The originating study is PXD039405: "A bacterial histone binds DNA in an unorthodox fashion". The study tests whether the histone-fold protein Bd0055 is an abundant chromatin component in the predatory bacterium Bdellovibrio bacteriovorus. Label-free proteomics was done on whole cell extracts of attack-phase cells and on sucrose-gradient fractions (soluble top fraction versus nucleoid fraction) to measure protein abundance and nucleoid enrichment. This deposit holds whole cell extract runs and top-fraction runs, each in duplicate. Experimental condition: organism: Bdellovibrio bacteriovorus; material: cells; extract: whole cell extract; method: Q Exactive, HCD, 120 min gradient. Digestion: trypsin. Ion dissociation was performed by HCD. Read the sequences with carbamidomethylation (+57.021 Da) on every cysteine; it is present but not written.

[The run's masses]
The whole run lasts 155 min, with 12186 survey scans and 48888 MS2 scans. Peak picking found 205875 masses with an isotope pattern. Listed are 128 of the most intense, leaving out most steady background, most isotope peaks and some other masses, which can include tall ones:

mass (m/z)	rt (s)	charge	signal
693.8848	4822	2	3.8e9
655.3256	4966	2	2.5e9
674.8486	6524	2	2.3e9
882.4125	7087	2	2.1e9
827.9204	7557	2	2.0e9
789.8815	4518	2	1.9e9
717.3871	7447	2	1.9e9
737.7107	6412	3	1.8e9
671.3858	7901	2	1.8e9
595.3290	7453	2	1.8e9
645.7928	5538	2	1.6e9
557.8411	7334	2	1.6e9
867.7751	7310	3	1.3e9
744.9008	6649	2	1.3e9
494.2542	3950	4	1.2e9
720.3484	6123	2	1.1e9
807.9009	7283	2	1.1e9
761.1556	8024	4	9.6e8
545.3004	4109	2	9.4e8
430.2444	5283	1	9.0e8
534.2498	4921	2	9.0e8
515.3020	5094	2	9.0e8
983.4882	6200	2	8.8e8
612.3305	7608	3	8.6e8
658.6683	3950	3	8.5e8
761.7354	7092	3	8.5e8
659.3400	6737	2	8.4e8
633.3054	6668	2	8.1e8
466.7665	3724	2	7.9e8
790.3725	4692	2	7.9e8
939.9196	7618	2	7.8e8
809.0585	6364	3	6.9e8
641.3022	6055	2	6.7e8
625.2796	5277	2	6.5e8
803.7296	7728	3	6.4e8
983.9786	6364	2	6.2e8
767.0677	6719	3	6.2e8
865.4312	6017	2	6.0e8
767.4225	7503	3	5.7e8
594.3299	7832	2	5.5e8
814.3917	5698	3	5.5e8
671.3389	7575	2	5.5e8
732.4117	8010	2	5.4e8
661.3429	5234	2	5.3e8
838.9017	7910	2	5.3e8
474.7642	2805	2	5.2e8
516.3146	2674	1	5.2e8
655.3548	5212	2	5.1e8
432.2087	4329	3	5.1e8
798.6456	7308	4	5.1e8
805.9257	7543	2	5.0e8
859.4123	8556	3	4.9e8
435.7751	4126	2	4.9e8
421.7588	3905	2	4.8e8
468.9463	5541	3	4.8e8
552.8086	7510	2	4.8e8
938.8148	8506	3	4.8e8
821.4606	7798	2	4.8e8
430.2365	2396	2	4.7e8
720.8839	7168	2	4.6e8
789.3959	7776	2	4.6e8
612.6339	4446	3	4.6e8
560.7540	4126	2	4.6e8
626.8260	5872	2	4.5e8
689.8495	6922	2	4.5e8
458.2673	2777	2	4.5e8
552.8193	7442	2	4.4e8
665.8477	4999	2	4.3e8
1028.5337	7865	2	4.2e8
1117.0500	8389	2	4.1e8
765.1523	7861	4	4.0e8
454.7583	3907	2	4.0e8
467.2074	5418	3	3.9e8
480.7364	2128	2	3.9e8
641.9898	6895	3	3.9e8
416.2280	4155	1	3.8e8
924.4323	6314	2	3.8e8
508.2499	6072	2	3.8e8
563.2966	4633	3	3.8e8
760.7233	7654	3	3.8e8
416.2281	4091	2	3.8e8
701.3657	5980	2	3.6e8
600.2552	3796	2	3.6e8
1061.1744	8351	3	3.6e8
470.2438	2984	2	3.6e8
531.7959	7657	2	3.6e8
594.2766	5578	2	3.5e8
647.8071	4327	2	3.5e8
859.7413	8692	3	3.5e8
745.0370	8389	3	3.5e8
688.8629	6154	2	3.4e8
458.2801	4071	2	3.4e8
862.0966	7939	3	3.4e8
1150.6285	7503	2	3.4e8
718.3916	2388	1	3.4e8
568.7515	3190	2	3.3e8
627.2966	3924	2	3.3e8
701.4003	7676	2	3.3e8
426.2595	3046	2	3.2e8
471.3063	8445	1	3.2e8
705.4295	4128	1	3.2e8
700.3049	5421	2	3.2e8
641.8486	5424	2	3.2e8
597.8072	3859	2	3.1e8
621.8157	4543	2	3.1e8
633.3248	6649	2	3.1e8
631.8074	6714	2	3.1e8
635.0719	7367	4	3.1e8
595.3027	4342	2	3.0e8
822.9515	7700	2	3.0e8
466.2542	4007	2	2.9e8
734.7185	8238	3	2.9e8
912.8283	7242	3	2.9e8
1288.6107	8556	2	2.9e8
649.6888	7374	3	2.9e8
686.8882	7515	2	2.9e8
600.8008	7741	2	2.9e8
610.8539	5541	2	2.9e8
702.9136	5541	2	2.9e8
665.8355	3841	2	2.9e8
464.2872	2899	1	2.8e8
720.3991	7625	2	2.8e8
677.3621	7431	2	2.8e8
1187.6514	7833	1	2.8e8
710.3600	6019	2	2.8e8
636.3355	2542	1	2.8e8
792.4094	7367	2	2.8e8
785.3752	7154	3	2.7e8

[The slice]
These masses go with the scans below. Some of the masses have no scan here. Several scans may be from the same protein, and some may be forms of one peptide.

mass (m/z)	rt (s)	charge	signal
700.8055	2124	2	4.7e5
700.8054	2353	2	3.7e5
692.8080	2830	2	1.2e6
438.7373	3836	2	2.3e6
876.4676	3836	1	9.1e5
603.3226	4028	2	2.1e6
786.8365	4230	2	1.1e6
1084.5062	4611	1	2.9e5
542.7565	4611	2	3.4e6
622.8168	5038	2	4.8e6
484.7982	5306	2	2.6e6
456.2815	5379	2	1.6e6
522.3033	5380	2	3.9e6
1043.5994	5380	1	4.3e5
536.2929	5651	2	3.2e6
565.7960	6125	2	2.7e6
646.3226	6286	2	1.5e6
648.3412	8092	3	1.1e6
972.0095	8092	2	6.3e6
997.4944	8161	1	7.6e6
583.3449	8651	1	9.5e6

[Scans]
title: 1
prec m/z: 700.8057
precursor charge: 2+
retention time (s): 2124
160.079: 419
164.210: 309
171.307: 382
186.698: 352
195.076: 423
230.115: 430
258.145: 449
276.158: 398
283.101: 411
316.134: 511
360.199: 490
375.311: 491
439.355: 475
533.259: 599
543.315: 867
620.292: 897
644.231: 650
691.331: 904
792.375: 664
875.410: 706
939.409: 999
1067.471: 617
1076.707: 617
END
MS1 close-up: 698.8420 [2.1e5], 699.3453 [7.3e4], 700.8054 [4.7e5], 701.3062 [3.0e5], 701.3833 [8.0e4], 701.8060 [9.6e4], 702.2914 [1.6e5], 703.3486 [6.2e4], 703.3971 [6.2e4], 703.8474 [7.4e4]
Fragment ions:
  230.115 int(TQ)
  258.145 y2-H2O
  276.158 y2
  316.134 b3-H2O
  533.259 y5
  620.292 y6
  691.331 y7
  792.375 y8
  875.410 y9-CH4SO
  939.409 y9
  1067.471 y10
Candidate sequences:
1. MTTQM(ox)TASGAEEK: 99%
Protein: Hypothetical zinc metalloprotease (Bd3787, Q6MGY2)

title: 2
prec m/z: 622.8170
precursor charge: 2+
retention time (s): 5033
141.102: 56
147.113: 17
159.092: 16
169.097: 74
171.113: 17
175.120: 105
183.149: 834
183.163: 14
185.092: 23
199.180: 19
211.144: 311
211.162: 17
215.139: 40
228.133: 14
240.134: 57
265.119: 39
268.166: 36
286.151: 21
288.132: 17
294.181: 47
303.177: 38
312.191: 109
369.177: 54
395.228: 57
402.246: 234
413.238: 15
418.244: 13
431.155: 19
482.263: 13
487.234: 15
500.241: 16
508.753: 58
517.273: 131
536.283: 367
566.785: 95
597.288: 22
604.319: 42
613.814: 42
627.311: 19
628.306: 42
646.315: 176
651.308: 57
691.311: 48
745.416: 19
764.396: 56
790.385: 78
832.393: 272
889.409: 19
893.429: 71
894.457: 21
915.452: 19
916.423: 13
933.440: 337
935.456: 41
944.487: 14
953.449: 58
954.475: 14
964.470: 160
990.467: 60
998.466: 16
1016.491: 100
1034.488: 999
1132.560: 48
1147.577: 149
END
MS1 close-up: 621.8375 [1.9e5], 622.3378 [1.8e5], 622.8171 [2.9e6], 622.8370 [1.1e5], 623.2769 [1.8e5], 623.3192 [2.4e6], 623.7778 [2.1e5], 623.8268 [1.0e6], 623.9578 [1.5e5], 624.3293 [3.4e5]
Fragment ions:
  159.092 immonium W
  175.120 y1
  183.149 a2
  211.144 b2
  215.139 int(IT)
  228.133 int(VQ)
  286.151 y2-NH3
  288.132 int(TW)
  294.181 b3-H2O
  303.177 y2
  312.191 b3
  395.228 b4-H2O
  402.246 y3
  413.238 b4
  431.155 int(WED)
  500.241 y4-NH3
  517.273 y4
  613.814 p-H2O^2
  628.306 y5-H2O
  646.315 y5
  832.393 y6
  933.440 y7
  1034.488 y8
  1147.577 y9
Candidate sequences:
1. PITTWEDVQR: 99%
Protein: Hypothetical zinc metalloprotease (Bd3787, Q6MGY2)

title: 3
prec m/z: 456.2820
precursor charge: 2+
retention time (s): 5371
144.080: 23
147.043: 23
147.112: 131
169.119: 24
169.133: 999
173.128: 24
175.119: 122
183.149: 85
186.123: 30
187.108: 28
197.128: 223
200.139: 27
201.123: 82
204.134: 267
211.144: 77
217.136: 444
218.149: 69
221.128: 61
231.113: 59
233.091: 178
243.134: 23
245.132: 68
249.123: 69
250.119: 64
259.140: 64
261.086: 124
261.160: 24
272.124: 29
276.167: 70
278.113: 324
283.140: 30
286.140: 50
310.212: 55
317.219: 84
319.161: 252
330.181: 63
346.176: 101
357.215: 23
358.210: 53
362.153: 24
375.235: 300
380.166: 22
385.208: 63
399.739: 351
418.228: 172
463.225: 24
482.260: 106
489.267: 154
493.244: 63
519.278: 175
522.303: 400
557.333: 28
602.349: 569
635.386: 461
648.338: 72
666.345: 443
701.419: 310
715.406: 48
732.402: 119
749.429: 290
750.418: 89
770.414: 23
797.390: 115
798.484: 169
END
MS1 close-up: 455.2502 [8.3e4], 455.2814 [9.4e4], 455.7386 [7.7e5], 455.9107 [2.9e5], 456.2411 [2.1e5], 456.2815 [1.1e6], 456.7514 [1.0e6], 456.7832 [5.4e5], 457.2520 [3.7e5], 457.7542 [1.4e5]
Fragment ions:
  147.112 y1
  183.149 a2
  200.139 y2-H2O
  201.123 y2-NH3
  211.144 b2
  218.149 y2
  272.124 int(GDV)
  286.140 int(LGD)
  310.212 b3
  317.219 y3
  385.208 int(VLGD)
  399.739 y8^2
  482.260 int(PVLGD)
  489.267 y5
  602.349 y6
  701.419 y7
Candidate sequences:
1. IPVLGDVAK: 99%
Protein: Hypothetical zinc metalloprotease (Bd3787, Q6MGY2)
Likely also present: YNLFVTR (2+), giving y1 175.119, y2 276.167, b2 278.113, y3 375.235, y4 522.303, y5 635.386, y6 749.429

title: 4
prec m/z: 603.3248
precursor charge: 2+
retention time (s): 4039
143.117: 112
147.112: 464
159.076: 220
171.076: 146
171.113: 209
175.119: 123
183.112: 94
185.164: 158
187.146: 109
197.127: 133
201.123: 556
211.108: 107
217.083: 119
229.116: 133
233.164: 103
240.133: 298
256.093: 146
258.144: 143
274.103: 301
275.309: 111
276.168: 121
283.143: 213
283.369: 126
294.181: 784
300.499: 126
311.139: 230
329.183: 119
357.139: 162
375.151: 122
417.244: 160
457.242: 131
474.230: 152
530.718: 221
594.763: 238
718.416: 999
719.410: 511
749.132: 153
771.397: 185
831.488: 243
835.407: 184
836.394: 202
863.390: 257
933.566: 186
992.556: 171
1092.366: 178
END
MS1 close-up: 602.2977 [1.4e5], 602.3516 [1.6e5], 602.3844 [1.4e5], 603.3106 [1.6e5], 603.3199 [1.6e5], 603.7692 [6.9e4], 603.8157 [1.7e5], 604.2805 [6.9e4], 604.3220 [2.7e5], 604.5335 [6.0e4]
Fragment ions:
  147.112 y1
  159.076 b2
  256.093 b3-H2O
  274.103 b3
  357.139 b4-H2O
  375.151 b4
  417.244 y4
  831.488 y8
Candidate sequences:
1. TGDTITSINGVK: 99%
Protein: Hypothetical zinc metalloprotease (Bd3787, Q6MGY2)

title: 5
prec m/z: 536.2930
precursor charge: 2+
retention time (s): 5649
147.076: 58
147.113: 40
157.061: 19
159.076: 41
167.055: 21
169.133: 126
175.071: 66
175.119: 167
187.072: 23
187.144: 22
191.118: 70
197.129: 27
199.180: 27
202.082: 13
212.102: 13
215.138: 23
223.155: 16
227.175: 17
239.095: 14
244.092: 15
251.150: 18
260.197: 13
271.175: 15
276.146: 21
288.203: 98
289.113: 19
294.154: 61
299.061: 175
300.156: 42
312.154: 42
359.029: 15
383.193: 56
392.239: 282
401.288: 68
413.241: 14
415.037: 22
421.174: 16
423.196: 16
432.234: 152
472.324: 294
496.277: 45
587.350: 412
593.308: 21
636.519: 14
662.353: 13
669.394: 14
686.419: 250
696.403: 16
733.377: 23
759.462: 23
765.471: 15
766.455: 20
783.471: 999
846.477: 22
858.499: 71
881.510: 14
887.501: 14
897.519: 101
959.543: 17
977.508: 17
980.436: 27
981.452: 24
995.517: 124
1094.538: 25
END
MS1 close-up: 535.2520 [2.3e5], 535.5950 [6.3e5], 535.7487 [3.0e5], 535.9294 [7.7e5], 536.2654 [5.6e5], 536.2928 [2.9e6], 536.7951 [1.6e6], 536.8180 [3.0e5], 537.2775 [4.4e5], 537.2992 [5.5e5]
Fragment ions:
  147.076 a2
  157.061 b2-H2O
  159.076 int(DA-CO)
  169.133 int(PV-CO)
  175.071 b2
  175.119 y1
  187.072 int(DA)
  197.129 int(PV)
  199.180 int(LI-CO)
  202.082 int(SN)
  212.102 int(NP)
  227.175 int(LI)
  271.175 y2-NH3
  288.203 y2
  289.113 b3
  300.156 int(DAL)
  312.154 int(PVD)
  383.193 int(PVDA)
  392.239 y7^2
  401.288 y3
  413.241 int(DALI)
  472.324 y4
  496.277 int(PVDAL)
  587.350 y5
  669.394 y6-NH3
  686.419 y6
  783.471 y7
  897.519 y8
Candidate sequences:
1. SSNPVDALIR: 99%
Protein: Hypothetical zinc metalloprotease (Bd3787, Q6MGY2)

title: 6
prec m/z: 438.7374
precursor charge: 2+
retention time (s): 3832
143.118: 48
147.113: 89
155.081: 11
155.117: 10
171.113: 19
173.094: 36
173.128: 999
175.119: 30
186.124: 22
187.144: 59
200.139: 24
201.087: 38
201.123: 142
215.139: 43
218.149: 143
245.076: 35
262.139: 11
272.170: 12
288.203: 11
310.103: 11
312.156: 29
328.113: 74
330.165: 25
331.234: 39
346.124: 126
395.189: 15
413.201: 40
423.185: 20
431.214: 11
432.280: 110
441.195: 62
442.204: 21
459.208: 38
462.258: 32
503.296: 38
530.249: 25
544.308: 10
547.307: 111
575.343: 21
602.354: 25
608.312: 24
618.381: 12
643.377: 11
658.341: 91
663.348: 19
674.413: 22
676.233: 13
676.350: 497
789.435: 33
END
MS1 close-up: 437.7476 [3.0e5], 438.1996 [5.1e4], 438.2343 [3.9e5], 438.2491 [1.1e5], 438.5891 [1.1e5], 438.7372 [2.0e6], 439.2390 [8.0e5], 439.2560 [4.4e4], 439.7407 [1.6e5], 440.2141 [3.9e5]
Fragment ions:
  147.113 y1
  173.128 a2
  187.144 int(TL-CO)
  200.139 y2-H2O
  201.123 b2
  215.139 int(TL)
  218.149 y2
  245.076 int(ED)
  312.156 b3-H2O
  328.113 int(EDT-H2O)
  330.165 b3
  331.234 y3
  346.124 int(EDT)
  432.280 y4
  459.208 int(LEDT)
  547.307 y5
  658.341 y6-H2O
  676.350 y6
  789.435 y7
Candidate sequences:
1. SLEDTLAK: 99%
Protein: Hypothetical zinc metalloprotease (Bd3787, Q6MGY2)

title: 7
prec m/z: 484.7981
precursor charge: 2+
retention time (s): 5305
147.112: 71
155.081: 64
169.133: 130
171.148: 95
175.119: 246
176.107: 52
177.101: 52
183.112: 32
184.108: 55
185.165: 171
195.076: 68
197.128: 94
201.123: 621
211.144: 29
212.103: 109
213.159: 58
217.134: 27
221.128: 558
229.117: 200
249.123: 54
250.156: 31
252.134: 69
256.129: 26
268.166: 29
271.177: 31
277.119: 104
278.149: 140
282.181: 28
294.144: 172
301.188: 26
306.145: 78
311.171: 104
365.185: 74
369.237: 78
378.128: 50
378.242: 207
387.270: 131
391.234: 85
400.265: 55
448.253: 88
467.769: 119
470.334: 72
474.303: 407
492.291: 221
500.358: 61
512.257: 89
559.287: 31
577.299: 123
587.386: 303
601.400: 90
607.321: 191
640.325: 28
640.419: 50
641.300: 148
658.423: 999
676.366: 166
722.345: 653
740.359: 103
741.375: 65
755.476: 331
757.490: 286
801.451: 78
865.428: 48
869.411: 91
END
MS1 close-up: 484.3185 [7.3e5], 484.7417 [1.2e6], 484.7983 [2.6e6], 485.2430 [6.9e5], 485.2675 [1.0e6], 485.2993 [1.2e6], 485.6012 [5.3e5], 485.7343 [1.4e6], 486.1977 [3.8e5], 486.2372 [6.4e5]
Fragment ions:
  175.119 y1
  184.108 a2
  195.076 b2-NH3
  212.103 b2
  268.166 int(PVA)
  271.177 y2-NH3
  294.144 b3-NH3
  311.171 b3
  365.185 b4-NH3
  387.270 y3
  474.303 y4
  587.386 y5
  640.419 y6-H2O
  658.423 y6
  757.490 y7
Candidate sequences:
1. NPVALSVLR: 99%
Protein: Hypothetical zinc metalloprotease (Bd3787, Q6MGY2)

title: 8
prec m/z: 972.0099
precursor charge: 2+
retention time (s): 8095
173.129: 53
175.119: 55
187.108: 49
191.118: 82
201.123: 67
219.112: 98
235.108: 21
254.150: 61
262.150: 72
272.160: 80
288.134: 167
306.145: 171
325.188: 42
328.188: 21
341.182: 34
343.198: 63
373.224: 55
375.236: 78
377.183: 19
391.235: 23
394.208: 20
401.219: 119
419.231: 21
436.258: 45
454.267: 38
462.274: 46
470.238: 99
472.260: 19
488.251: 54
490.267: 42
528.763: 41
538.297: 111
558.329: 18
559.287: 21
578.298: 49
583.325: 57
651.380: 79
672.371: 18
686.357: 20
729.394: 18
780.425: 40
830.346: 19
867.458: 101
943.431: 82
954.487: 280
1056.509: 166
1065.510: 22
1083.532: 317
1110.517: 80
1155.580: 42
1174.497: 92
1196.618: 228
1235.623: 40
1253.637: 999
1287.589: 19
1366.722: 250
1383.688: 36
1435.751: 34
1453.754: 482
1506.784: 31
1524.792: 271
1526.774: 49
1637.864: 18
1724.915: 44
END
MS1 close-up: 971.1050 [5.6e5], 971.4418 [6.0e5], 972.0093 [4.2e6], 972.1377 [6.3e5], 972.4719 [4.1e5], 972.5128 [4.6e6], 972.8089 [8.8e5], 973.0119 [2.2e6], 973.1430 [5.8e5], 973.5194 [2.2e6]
Fragment ions:
  173.129 int(SL-CO)
  175.119 y1
  191.118 a2
  201.123 int(SL)
  219.112 b2
  235.108 int(FS)
  254.150 int(SLA-H2O)
  262.150 y2
  272.160 int(SLA)
  288.134 b3-H2O
  306.145 b3
  375.236 y3
  391.235 a4
  401.219 b4-H2O
  419.231 b4
  462.274 a5
  472.260 b5-H2O
  490.267 b5
  538.297 y4
  559.287 b6-H2O
  651.380 y5
  672.371 b7-H2O
  729.394 b8-H2O
  780.425 y6
  867.458 y7
  954.487 y8
  1065.510 y9-H2O
  1083.532 y9
  1196.618 y10
  1235.623 y11-H2O
  1253.637 y11
  1366.722 y12
  1435.751 y13-H2O
  1453.754 y13
  1506.784 y14-H2O
  1524.792 y14
  1637.864 y15
  1724.915 y16
Candidate sequences:
1. AFSLASLGLESSELYLSR: 99%
Protein: Hypothetical zinc metalloprotease (Bd3787, Q6MGY2)

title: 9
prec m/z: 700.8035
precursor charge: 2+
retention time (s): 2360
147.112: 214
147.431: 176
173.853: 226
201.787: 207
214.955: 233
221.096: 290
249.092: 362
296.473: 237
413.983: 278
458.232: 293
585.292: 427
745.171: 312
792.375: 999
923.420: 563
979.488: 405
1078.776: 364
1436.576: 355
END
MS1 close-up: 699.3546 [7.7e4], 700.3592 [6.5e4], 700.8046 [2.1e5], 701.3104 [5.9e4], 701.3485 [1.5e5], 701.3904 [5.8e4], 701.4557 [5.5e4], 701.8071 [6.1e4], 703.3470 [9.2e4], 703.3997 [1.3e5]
Fragment ions:
  147.112 y1
  221.096 a2
  249.092 b2
  458.232 y4-H2O
  792.375 y8
  923.420 y9
Candidate sequences:
1. M(ox)TTQMTASGAEEK: 90%
Protein: Hypothetical zinc metalloprotease (Bd3787, Q6MGY2)

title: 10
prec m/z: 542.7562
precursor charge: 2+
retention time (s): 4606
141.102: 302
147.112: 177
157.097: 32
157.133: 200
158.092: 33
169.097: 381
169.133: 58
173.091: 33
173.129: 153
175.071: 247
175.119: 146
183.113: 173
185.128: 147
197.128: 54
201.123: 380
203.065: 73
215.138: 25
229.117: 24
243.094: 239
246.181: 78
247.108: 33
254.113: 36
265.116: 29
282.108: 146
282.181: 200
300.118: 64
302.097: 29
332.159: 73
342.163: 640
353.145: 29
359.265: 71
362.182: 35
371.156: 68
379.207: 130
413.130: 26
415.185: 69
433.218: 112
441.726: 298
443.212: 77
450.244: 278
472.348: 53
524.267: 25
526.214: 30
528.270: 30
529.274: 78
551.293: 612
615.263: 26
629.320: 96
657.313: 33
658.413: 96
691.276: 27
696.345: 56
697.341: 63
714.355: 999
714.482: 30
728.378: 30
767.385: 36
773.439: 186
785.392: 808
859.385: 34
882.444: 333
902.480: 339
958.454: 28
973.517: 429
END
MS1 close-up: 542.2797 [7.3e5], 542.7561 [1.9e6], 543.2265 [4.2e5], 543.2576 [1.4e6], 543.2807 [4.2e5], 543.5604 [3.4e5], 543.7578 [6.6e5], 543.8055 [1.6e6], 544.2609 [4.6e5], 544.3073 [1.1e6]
Fragment ions:
  141.102 int(PA-CO)
  158.092 y1-NH3
  169.097 int(PA)
  173.091 int(TA)
  175.071 a2
  175.119 y1
  203.065 b2
  247.108 int(YT-H2O)
  265.116 int(YT)
  282.108 b3-H2O
  300.118 b3
  332.159 int(PAY)
  353.145 b4-H2O
  362.182 y3-NH3
  371.156 b4
  379.207 y3
  433.218 y4-NH3
  441.726 y8^2
  450.244 y4
  551.293 y5
  696.345 y6-H2O
  714.355 y6
  767.385 y7-H2O
  785.392 y7
  882.444 y8
Candidate sequences:
1. DSPAYTAGFR: 99%
Protein: Hypothetical zinc metalloprotease (Bd3787, Q6MGY2)

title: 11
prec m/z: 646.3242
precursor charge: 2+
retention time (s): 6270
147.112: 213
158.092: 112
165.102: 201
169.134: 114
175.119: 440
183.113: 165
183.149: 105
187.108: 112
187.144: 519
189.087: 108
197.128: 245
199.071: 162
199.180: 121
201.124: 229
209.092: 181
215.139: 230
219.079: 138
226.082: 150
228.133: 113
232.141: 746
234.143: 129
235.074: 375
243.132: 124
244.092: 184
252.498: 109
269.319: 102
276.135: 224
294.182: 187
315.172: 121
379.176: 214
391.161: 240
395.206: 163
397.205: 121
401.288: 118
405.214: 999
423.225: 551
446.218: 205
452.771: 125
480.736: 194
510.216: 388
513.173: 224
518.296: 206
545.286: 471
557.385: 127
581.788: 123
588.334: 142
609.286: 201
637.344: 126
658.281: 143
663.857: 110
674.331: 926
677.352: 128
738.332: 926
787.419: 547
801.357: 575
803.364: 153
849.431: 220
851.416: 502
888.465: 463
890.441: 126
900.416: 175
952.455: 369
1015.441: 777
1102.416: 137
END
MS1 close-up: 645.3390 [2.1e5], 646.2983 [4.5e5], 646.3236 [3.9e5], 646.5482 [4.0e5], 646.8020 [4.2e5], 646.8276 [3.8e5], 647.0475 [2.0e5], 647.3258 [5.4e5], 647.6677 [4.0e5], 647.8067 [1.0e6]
Fragment ions:
  158.092 y1-NH3
  175.119 y1
  209.092 b2-H2O
  379.176 y3
  423.225 b4-H2O
  446.218 y4-CH4SO
  510.216 y4
  545.286 y5-CH4SO
  609.286 y5
  674.331 y6-CH4SO
  738.332 y6
  787.419 y7-CH4SO
  851.416 y7
  888.465 y8-CH4SO
  952.455 y8
Candidate sequences:
1. EPLTLEVMGM(ox)R: 90%
2. EPLTLEVM(ox)GMR: 5%
Protein: Hypothetical zinc metalloprotease (Bd3787, Q6MGY2)
Likely also present: FQDVGSFDYGR (2+), giving y2 232.141, b2 276.135, b3 391.161, y3 395.206, y7 801.357, y8 900.416

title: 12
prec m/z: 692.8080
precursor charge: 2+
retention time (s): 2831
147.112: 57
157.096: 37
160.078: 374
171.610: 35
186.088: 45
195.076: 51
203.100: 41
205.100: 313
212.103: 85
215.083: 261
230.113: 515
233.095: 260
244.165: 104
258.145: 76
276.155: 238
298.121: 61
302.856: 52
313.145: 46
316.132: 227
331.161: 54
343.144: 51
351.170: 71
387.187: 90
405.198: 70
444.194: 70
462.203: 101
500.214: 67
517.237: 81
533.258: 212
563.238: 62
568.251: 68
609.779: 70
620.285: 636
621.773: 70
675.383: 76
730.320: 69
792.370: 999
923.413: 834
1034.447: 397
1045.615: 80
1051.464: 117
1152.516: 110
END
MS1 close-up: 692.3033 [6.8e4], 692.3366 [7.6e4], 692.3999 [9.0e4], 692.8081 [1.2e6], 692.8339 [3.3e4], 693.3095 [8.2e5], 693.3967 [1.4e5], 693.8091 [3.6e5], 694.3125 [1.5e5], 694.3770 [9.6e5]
Against scan 9, the neutral mass is about 15.99 Da lighter. The peaks in common include scan 9's y1, y8 and y9. Shifted by that mass: that scan's b2 to 233.095.
Fragment ions:
  147.112 y1
  203.100 int(TT)
  205.100 a2
  212.103 int(TQ-H2O)
  215.083 b2-H2O
  230.113 int(TQ)
  233.095 b2
  258.145 y2-H2O
  276.155 y2
  316.132 b3-H2O
  331.161 int(TTQ)
  387.187 y3-H2O
  405.198 y3
  444.194 b4-H2O
  462.203 b4
  517.237 y10-H2O^2
  533.258 y5
  568.251 y11-NH3^2
  620.285 y6
  792.370 y8
  923.413 y9
  1034.447 y10-NH3
  1051.464 y10
  1152.516 y11
Candidate sequences:
1. MTTQMTASGAEEK: 99%
Protein: Hypothetical zinc metalloprotease (Bd3787, Q6MGY2)

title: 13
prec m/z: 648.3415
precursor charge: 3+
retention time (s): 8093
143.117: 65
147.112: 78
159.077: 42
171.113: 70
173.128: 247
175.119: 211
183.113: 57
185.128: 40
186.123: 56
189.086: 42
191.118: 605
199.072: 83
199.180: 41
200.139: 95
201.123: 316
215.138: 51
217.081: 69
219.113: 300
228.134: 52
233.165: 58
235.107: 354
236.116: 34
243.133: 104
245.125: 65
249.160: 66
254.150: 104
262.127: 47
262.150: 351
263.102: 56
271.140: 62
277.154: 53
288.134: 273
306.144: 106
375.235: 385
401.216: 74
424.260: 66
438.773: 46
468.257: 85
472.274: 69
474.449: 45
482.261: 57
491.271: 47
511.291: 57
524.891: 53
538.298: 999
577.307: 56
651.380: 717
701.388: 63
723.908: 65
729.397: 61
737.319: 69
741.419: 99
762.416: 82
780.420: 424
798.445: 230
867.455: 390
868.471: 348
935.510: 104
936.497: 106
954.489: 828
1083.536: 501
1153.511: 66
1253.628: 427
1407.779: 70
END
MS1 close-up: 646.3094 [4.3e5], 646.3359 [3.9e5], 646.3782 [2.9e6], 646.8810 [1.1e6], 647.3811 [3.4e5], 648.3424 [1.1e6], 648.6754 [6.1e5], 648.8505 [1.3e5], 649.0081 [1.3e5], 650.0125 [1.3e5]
The same neutral mass as scan 8, in a different charge state and at about the same time. The peaks in common include scan 8's y3, y4, y5, y6, y7, y8, y9 and y11.
Fragment ions:
  143.117 int(LG-CO)
  159.077 int(AS)
  171.113 int(LG)
  173.128 int(SL-CO)
  175.119 y1
  183.113 int(SL-H2O)
  185.128 int(LA)
  189.086 int(ES-CO)
  191.118 a2
  199.072 int(ES-H2O)
  201.123 int(SL)
  215.138 int(LE-CO)
  217.081 int(ES)
  219.113 b2
  235.107 int(FS)
  243.133 int(LE)
  245.125 y2-NH3
  249.160 int(LY-CO)
  262.150 y2
  277.154 int(LY)
  288.134 b3-H2O
  306.144 b3
  375.235 y3
  401.216 b4-H2O
  538.298 y4
  651.380 y5
  729.397 b8-H2O
  762.416 y6-H2O
  780.420 y6
  867.455 y7
  936.497 y17^2
  954.489 y8
  1083.536 y9
  1253.628 y11
Candidate sequences:
1. AFSLASLGLESSELYLSR: 99%
Protein: Hypothetical zinc metalloprotease (Bd3787, Q6MGY2)

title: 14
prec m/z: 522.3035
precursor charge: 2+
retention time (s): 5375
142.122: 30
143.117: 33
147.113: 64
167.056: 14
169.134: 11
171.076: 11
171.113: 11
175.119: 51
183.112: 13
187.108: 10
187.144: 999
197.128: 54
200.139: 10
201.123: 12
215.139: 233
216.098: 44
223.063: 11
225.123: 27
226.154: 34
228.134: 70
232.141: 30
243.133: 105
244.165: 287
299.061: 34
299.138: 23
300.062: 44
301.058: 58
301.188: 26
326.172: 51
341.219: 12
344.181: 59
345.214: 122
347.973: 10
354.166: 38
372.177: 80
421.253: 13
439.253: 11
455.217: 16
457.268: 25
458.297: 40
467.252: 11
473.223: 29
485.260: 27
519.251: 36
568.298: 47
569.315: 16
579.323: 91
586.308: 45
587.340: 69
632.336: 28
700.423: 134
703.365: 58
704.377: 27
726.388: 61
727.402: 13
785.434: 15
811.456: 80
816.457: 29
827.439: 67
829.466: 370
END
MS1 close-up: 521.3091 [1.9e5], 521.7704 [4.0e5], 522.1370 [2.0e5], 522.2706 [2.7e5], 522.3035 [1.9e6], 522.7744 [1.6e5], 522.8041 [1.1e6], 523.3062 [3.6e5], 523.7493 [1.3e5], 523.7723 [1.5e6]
Fragment ions:
  147.113 y1
  187.144 a2
  197.128 b2-H2O
  215.139 b2
  225.123 int(IE-H2O)
  226.154 y2-H2O
  243.133 int(IE)
  244.165 y2
  326.172 b3-H2O
  344.181 b3
  345.214 y3
  354.166 int(ELE-H2O)
  372.177 int(ELE)
  439.253 b4-H2O
  457.268 b4
  458.297 y4
  485.260 int(IELE)
  568.298 b5-H2O
  586.308 b5
  587.340 y5
  700.423 y6
  811.456 y7-H2O
  829.466 y7
Candidate sequences:
1. TIELEITPK: 99%
Protein: Hypothetical zinc metalloprotease (Bd3787, Q6MGY2)
Likely also present: TNTFSAVFR (2+), giving y1 175.119, b2 216.098, y3 421.253, y5 579.323, y6 726.388, y7 827.439

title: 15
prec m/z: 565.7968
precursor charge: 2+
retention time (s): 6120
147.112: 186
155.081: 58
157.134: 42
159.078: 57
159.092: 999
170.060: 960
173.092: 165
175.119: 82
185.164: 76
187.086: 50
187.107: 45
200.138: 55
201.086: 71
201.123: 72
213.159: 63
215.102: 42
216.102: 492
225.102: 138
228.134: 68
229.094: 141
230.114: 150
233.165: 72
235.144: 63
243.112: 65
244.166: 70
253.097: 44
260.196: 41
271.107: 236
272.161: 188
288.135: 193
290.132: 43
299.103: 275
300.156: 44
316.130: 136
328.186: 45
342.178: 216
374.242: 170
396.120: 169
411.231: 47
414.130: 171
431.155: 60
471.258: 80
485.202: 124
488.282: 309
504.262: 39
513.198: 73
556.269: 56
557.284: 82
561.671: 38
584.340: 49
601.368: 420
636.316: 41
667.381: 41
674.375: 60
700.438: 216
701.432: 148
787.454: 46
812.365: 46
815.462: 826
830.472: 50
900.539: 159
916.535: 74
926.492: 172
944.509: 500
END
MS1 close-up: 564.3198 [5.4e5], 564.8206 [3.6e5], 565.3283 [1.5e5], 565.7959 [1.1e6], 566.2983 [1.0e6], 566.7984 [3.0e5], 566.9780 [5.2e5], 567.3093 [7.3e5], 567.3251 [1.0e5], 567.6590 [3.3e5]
Fragment ions:
  147.112 y1
  159.092 immonium W
  185.164 int(VL-CO)
  187.107 int(DV-CO)
  200.138 int(LN-CO)
  213.159 int(VL)
  215.102 int(DV)
  228.134 int(LN)
  229.094 int(NN)
  260.196 y2
  288.135 a2
  316.130 b2
  328.186 int(DVL)
  342.178 int(LNN)
  374.242 y3
  431.155 b3
  471.258 y4-NH3
  488.282 y4
  557.284 p-NH3^2
  584.340 y5-NH3
  601.368 y5
  700.438 y6
  815.462 y7
  926.492 y8-H2O
  944.509 y8
Candidate sequences:
1. WEDVLNNIK: 85%
2. WEDVINNIK: 10%
Protein: Hypothetical zinc metalloprotease (Bd3787, Q6MGY2)

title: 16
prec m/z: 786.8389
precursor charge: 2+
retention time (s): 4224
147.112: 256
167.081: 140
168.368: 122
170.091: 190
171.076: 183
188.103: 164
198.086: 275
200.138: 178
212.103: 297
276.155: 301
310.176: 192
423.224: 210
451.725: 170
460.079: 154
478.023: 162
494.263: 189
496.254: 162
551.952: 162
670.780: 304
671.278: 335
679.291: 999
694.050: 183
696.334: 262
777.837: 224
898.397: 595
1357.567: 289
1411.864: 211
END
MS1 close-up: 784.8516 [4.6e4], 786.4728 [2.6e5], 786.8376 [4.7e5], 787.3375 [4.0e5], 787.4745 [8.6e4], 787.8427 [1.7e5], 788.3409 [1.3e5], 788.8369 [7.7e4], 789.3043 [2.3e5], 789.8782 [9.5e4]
Fragment ions:
  147.112 y1
  188.103 a2
  198.086 b2-H2O
  212.103 int(PN)
  276.155 y2
  423.224 y3
  494.263 y4
  670.780 y12-NH3^2
  671.278 y12-NH3^2 M+1
  679.291 y12^2
  696.334 y6
  777.837 p-H2O^2
  898.397 y8
  1357.567 y12
Candidate sequences:
1. QSPNTM(ox)SDMAAFEK: 99%
Protein: Cytochrome bo(3) ubiquinol oxidase subunit 2 (cyoA, P0ABJ1, Escherichia coli)

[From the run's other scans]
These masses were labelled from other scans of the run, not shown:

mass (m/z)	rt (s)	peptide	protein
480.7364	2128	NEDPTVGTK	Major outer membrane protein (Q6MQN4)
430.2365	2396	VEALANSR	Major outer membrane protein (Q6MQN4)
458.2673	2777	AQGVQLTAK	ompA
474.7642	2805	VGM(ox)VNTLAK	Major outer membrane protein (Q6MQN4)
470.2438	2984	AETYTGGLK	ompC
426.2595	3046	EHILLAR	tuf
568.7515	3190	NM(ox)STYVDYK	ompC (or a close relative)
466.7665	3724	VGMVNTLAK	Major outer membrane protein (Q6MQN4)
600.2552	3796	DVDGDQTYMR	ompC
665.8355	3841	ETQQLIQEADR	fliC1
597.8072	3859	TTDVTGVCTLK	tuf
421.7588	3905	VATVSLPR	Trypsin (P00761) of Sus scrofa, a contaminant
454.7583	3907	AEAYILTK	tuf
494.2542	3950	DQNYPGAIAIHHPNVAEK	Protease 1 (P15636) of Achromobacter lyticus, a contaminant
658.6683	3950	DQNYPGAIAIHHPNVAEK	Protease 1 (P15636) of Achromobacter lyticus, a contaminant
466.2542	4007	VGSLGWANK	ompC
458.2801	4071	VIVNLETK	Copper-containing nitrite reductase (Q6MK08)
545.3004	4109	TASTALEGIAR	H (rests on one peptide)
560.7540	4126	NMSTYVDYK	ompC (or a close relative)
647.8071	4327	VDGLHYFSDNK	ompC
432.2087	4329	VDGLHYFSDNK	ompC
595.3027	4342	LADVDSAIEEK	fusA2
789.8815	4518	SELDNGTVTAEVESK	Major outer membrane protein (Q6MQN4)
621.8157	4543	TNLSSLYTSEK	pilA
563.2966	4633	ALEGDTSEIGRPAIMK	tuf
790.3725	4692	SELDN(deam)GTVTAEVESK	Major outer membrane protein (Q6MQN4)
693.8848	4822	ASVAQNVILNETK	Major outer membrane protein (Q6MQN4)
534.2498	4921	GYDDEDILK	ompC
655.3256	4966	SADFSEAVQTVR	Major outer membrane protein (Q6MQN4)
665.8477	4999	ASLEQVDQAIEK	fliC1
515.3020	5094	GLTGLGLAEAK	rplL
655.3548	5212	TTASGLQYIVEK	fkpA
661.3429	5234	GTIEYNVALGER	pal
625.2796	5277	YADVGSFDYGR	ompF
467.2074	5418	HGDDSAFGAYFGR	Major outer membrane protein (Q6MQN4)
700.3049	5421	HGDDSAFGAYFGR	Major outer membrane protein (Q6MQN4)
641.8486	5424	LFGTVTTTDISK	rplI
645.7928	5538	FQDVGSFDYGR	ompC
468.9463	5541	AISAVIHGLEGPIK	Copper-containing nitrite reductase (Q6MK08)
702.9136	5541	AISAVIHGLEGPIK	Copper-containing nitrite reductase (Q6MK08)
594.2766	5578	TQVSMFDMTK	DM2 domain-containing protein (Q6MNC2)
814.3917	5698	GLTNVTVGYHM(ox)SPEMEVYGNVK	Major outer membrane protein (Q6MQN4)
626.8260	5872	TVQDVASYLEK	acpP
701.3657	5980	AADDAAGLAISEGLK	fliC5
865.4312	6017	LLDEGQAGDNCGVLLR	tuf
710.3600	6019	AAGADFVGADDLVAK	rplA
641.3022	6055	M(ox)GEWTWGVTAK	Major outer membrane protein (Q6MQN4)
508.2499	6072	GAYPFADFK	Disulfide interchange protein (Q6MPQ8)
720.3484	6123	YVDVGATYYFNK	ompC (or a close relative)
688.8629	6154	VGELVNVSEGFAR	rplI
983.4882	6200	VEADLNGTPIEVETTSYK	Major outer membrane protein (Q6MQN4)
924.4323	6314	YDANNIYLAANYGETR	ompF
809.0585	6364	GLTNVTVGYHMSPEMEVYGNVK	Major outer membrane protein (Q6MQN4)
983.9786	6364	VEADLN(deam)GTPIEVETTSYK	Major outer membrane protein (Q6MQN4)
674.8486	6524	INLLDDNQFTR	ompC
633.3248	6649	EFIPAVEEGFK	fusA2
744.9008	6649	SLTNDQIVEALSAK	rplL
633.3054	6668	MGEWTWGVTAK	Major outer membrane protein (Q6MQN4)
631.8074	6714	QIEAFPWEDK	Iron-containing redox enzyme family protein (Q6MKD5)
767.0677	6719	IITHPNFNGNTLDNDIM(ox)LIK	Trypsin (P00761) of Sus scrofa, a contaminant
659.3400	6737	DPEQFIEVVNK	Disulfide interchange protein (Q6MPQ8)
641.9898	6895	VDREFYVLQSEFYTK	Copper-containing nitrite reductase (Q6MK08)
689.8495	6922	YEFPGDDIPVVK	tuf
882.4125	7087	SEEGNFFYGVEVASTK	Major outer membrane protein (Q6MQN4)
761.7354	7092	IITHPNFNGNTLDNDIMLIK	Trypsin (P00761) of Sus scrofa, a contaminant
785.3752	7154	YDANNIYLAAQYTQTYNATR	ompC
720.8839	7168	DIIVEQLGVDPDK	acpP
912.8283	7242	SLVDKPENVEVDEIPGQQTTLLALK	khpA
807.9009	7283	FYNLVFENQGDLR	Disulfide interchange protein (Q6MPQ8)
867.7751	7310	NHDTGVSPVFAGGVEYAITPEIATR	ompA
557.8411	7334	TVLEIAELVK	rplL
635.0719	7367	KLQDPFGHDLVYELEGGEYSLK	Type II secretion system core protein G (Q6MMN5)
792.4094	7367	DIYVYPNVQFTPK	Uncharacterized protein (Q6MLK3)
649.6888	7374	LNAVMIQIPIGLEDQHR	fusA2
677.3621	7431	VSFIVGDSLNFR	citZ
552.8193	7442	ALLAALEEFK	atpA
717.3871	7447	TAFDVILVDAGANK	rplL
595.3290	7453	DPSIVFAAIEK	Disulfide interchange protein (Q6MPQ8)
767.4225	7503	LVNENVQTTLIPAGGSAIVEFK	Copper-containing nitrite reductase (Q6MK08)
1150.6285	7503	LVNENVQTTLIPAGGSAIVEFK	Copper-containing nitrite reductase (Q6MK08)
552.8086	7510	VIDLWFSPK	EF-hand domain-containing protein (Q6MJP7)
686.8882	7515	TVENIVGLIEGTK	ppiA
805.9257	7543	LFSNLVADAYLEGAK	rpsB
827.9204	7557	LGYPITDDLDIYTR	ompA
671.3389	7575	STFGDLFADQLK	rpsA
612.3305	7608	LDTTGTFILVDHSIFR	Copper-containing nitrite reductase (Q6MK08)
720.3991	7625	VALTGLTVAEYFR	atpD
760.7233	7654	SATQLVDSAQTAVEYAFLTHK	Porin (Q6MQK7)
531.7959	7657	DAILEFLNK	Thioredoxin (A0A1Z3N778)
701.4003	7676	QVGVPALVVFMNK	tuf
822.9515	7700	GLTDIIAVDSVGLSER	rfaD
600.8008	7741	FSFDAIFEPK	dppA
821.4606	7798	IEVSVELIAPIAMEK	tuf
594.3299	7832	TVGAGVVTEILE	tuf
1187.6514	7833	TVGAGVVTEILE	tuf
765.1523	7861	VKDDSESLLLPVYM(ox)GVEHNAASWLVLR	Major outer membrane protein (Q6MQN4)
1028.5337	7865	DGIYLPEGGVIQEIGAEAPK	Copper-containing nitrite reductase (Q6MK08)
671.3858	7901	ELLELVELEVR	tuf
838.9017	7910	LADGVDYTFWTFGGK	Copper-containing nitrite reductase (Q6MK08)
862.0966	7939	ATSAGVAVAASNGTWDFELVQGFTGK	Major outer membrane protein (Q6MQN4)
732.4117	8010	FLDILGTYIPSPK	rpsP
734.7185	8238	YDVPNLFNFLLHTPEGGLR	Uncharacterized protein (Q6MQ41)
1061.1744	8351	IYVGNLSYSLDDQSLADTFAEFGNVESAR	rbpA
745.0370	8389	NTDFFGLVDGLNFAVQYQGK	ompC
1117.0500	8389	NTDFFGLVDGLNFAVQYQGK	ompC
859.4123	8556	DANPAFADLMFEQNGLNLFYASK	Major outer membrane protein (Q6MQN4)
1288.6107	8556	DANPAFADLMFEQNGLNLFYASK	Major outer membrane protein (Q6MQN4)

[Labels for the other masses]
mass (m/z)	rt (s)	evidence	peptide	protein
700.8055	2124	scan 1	MTTQM(ox)TASGAEEK	Hypothetical zinc metalloprotease (Q6MGY2)
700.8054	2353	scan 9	M(ox)TTQMTASGAEEK	Hypothetical zinc metalloprotease (Q6MGY2)
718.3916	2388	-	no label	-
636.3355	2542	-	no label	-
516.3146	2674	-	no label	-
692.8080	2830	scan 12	MTTQMTASGAEEK	Hypothetical zinc metalloprotease (Q6MGY2)
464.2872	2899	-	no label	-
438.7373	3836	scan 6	SLEDTLAK	Hypothetical zinc metalloprotease (Q6MGY2)
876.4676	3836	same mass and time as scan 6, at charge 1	SLEDTLAK	Hypothetical zinc metalloprotease (Q6MGY2)
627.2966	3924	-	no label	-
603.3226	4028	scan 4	TGDTITSINGVK	Hypothetical zinc metalloprotease (Q6MGY2)
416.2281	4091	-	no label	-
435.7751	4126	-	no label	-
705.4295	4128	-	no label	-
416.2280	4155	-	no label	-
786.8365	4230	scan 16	QSPNTM(ox)SDMAAFEK	cyoA
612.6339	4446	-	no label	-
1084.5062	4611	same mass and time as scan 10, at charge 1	DSPAYTAGFR	Hypothetical zinc metalloprotease (Q6MGY2)
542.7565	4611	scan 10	DSPAYTAGFR	Hypothetical zinc metalloprotease (Q6MGY2)
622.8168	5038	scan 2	PITTWEDVQR	Hypothetical zinc metalloprotease (Q6MGY2)
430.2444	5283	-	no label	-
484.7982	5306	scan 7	NPVALSVLR	Hypothetical zinc metalloprotease (Q6MGY2)
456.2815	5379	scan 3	IPVLGDVAK	Hypothetical zinc metalloprotease (Q6MGY2)
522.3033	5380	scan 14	TIELEITPK	Hypothetical zinc metalloprotease (Q6MGY2)
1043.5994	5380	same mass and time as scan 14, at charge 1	TIELEITPK	Hypothetical zinc metalloprotease (Q6MGY2)
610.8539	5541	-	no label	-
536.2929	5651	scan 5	SSNPVDALIR	Hypothetical zinc metalloprotease (Q6MGY2)
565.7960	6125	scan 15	WEDVLNNIK	Hypothetical zinc metalloprotease (Q6MGY2)
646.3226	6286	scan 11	EPLTLEVMGM(ox)R (site uncertain)	Hypothetical zinc metalloprotease (Q6MGY2)
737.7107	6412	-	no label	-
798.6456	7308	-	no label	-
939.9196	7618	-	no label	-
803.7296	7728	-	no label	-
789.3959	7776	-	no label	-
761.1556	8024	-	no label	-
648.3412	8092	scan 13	AFSLASLGLESSELYLSR	Hypothetical zinc metalloprotease (Q6MGY2)
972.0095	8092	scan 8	AFSLASLGLESSELYLSR	Hypothetical zinc metalloprotease (Q6MGY2)
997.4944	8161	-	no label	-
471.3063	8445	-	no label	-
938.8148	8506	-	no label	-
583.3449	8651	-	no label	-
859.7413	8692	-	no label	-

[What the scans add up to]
- Scans 1, 2, 3, 4, 5, 6, 7, 8, 9, 10, 11, 12, 13, 14 and 15: 12 peptides of Hypothetical zinc metalloprotease (Bd3787, Q6MGY2). These scans cover residues 134-152, 164-173, 249-260, 266-273, 278-288, 309-326, 355-363, 369-377, 381-402 and 424-433 of its 557 residues.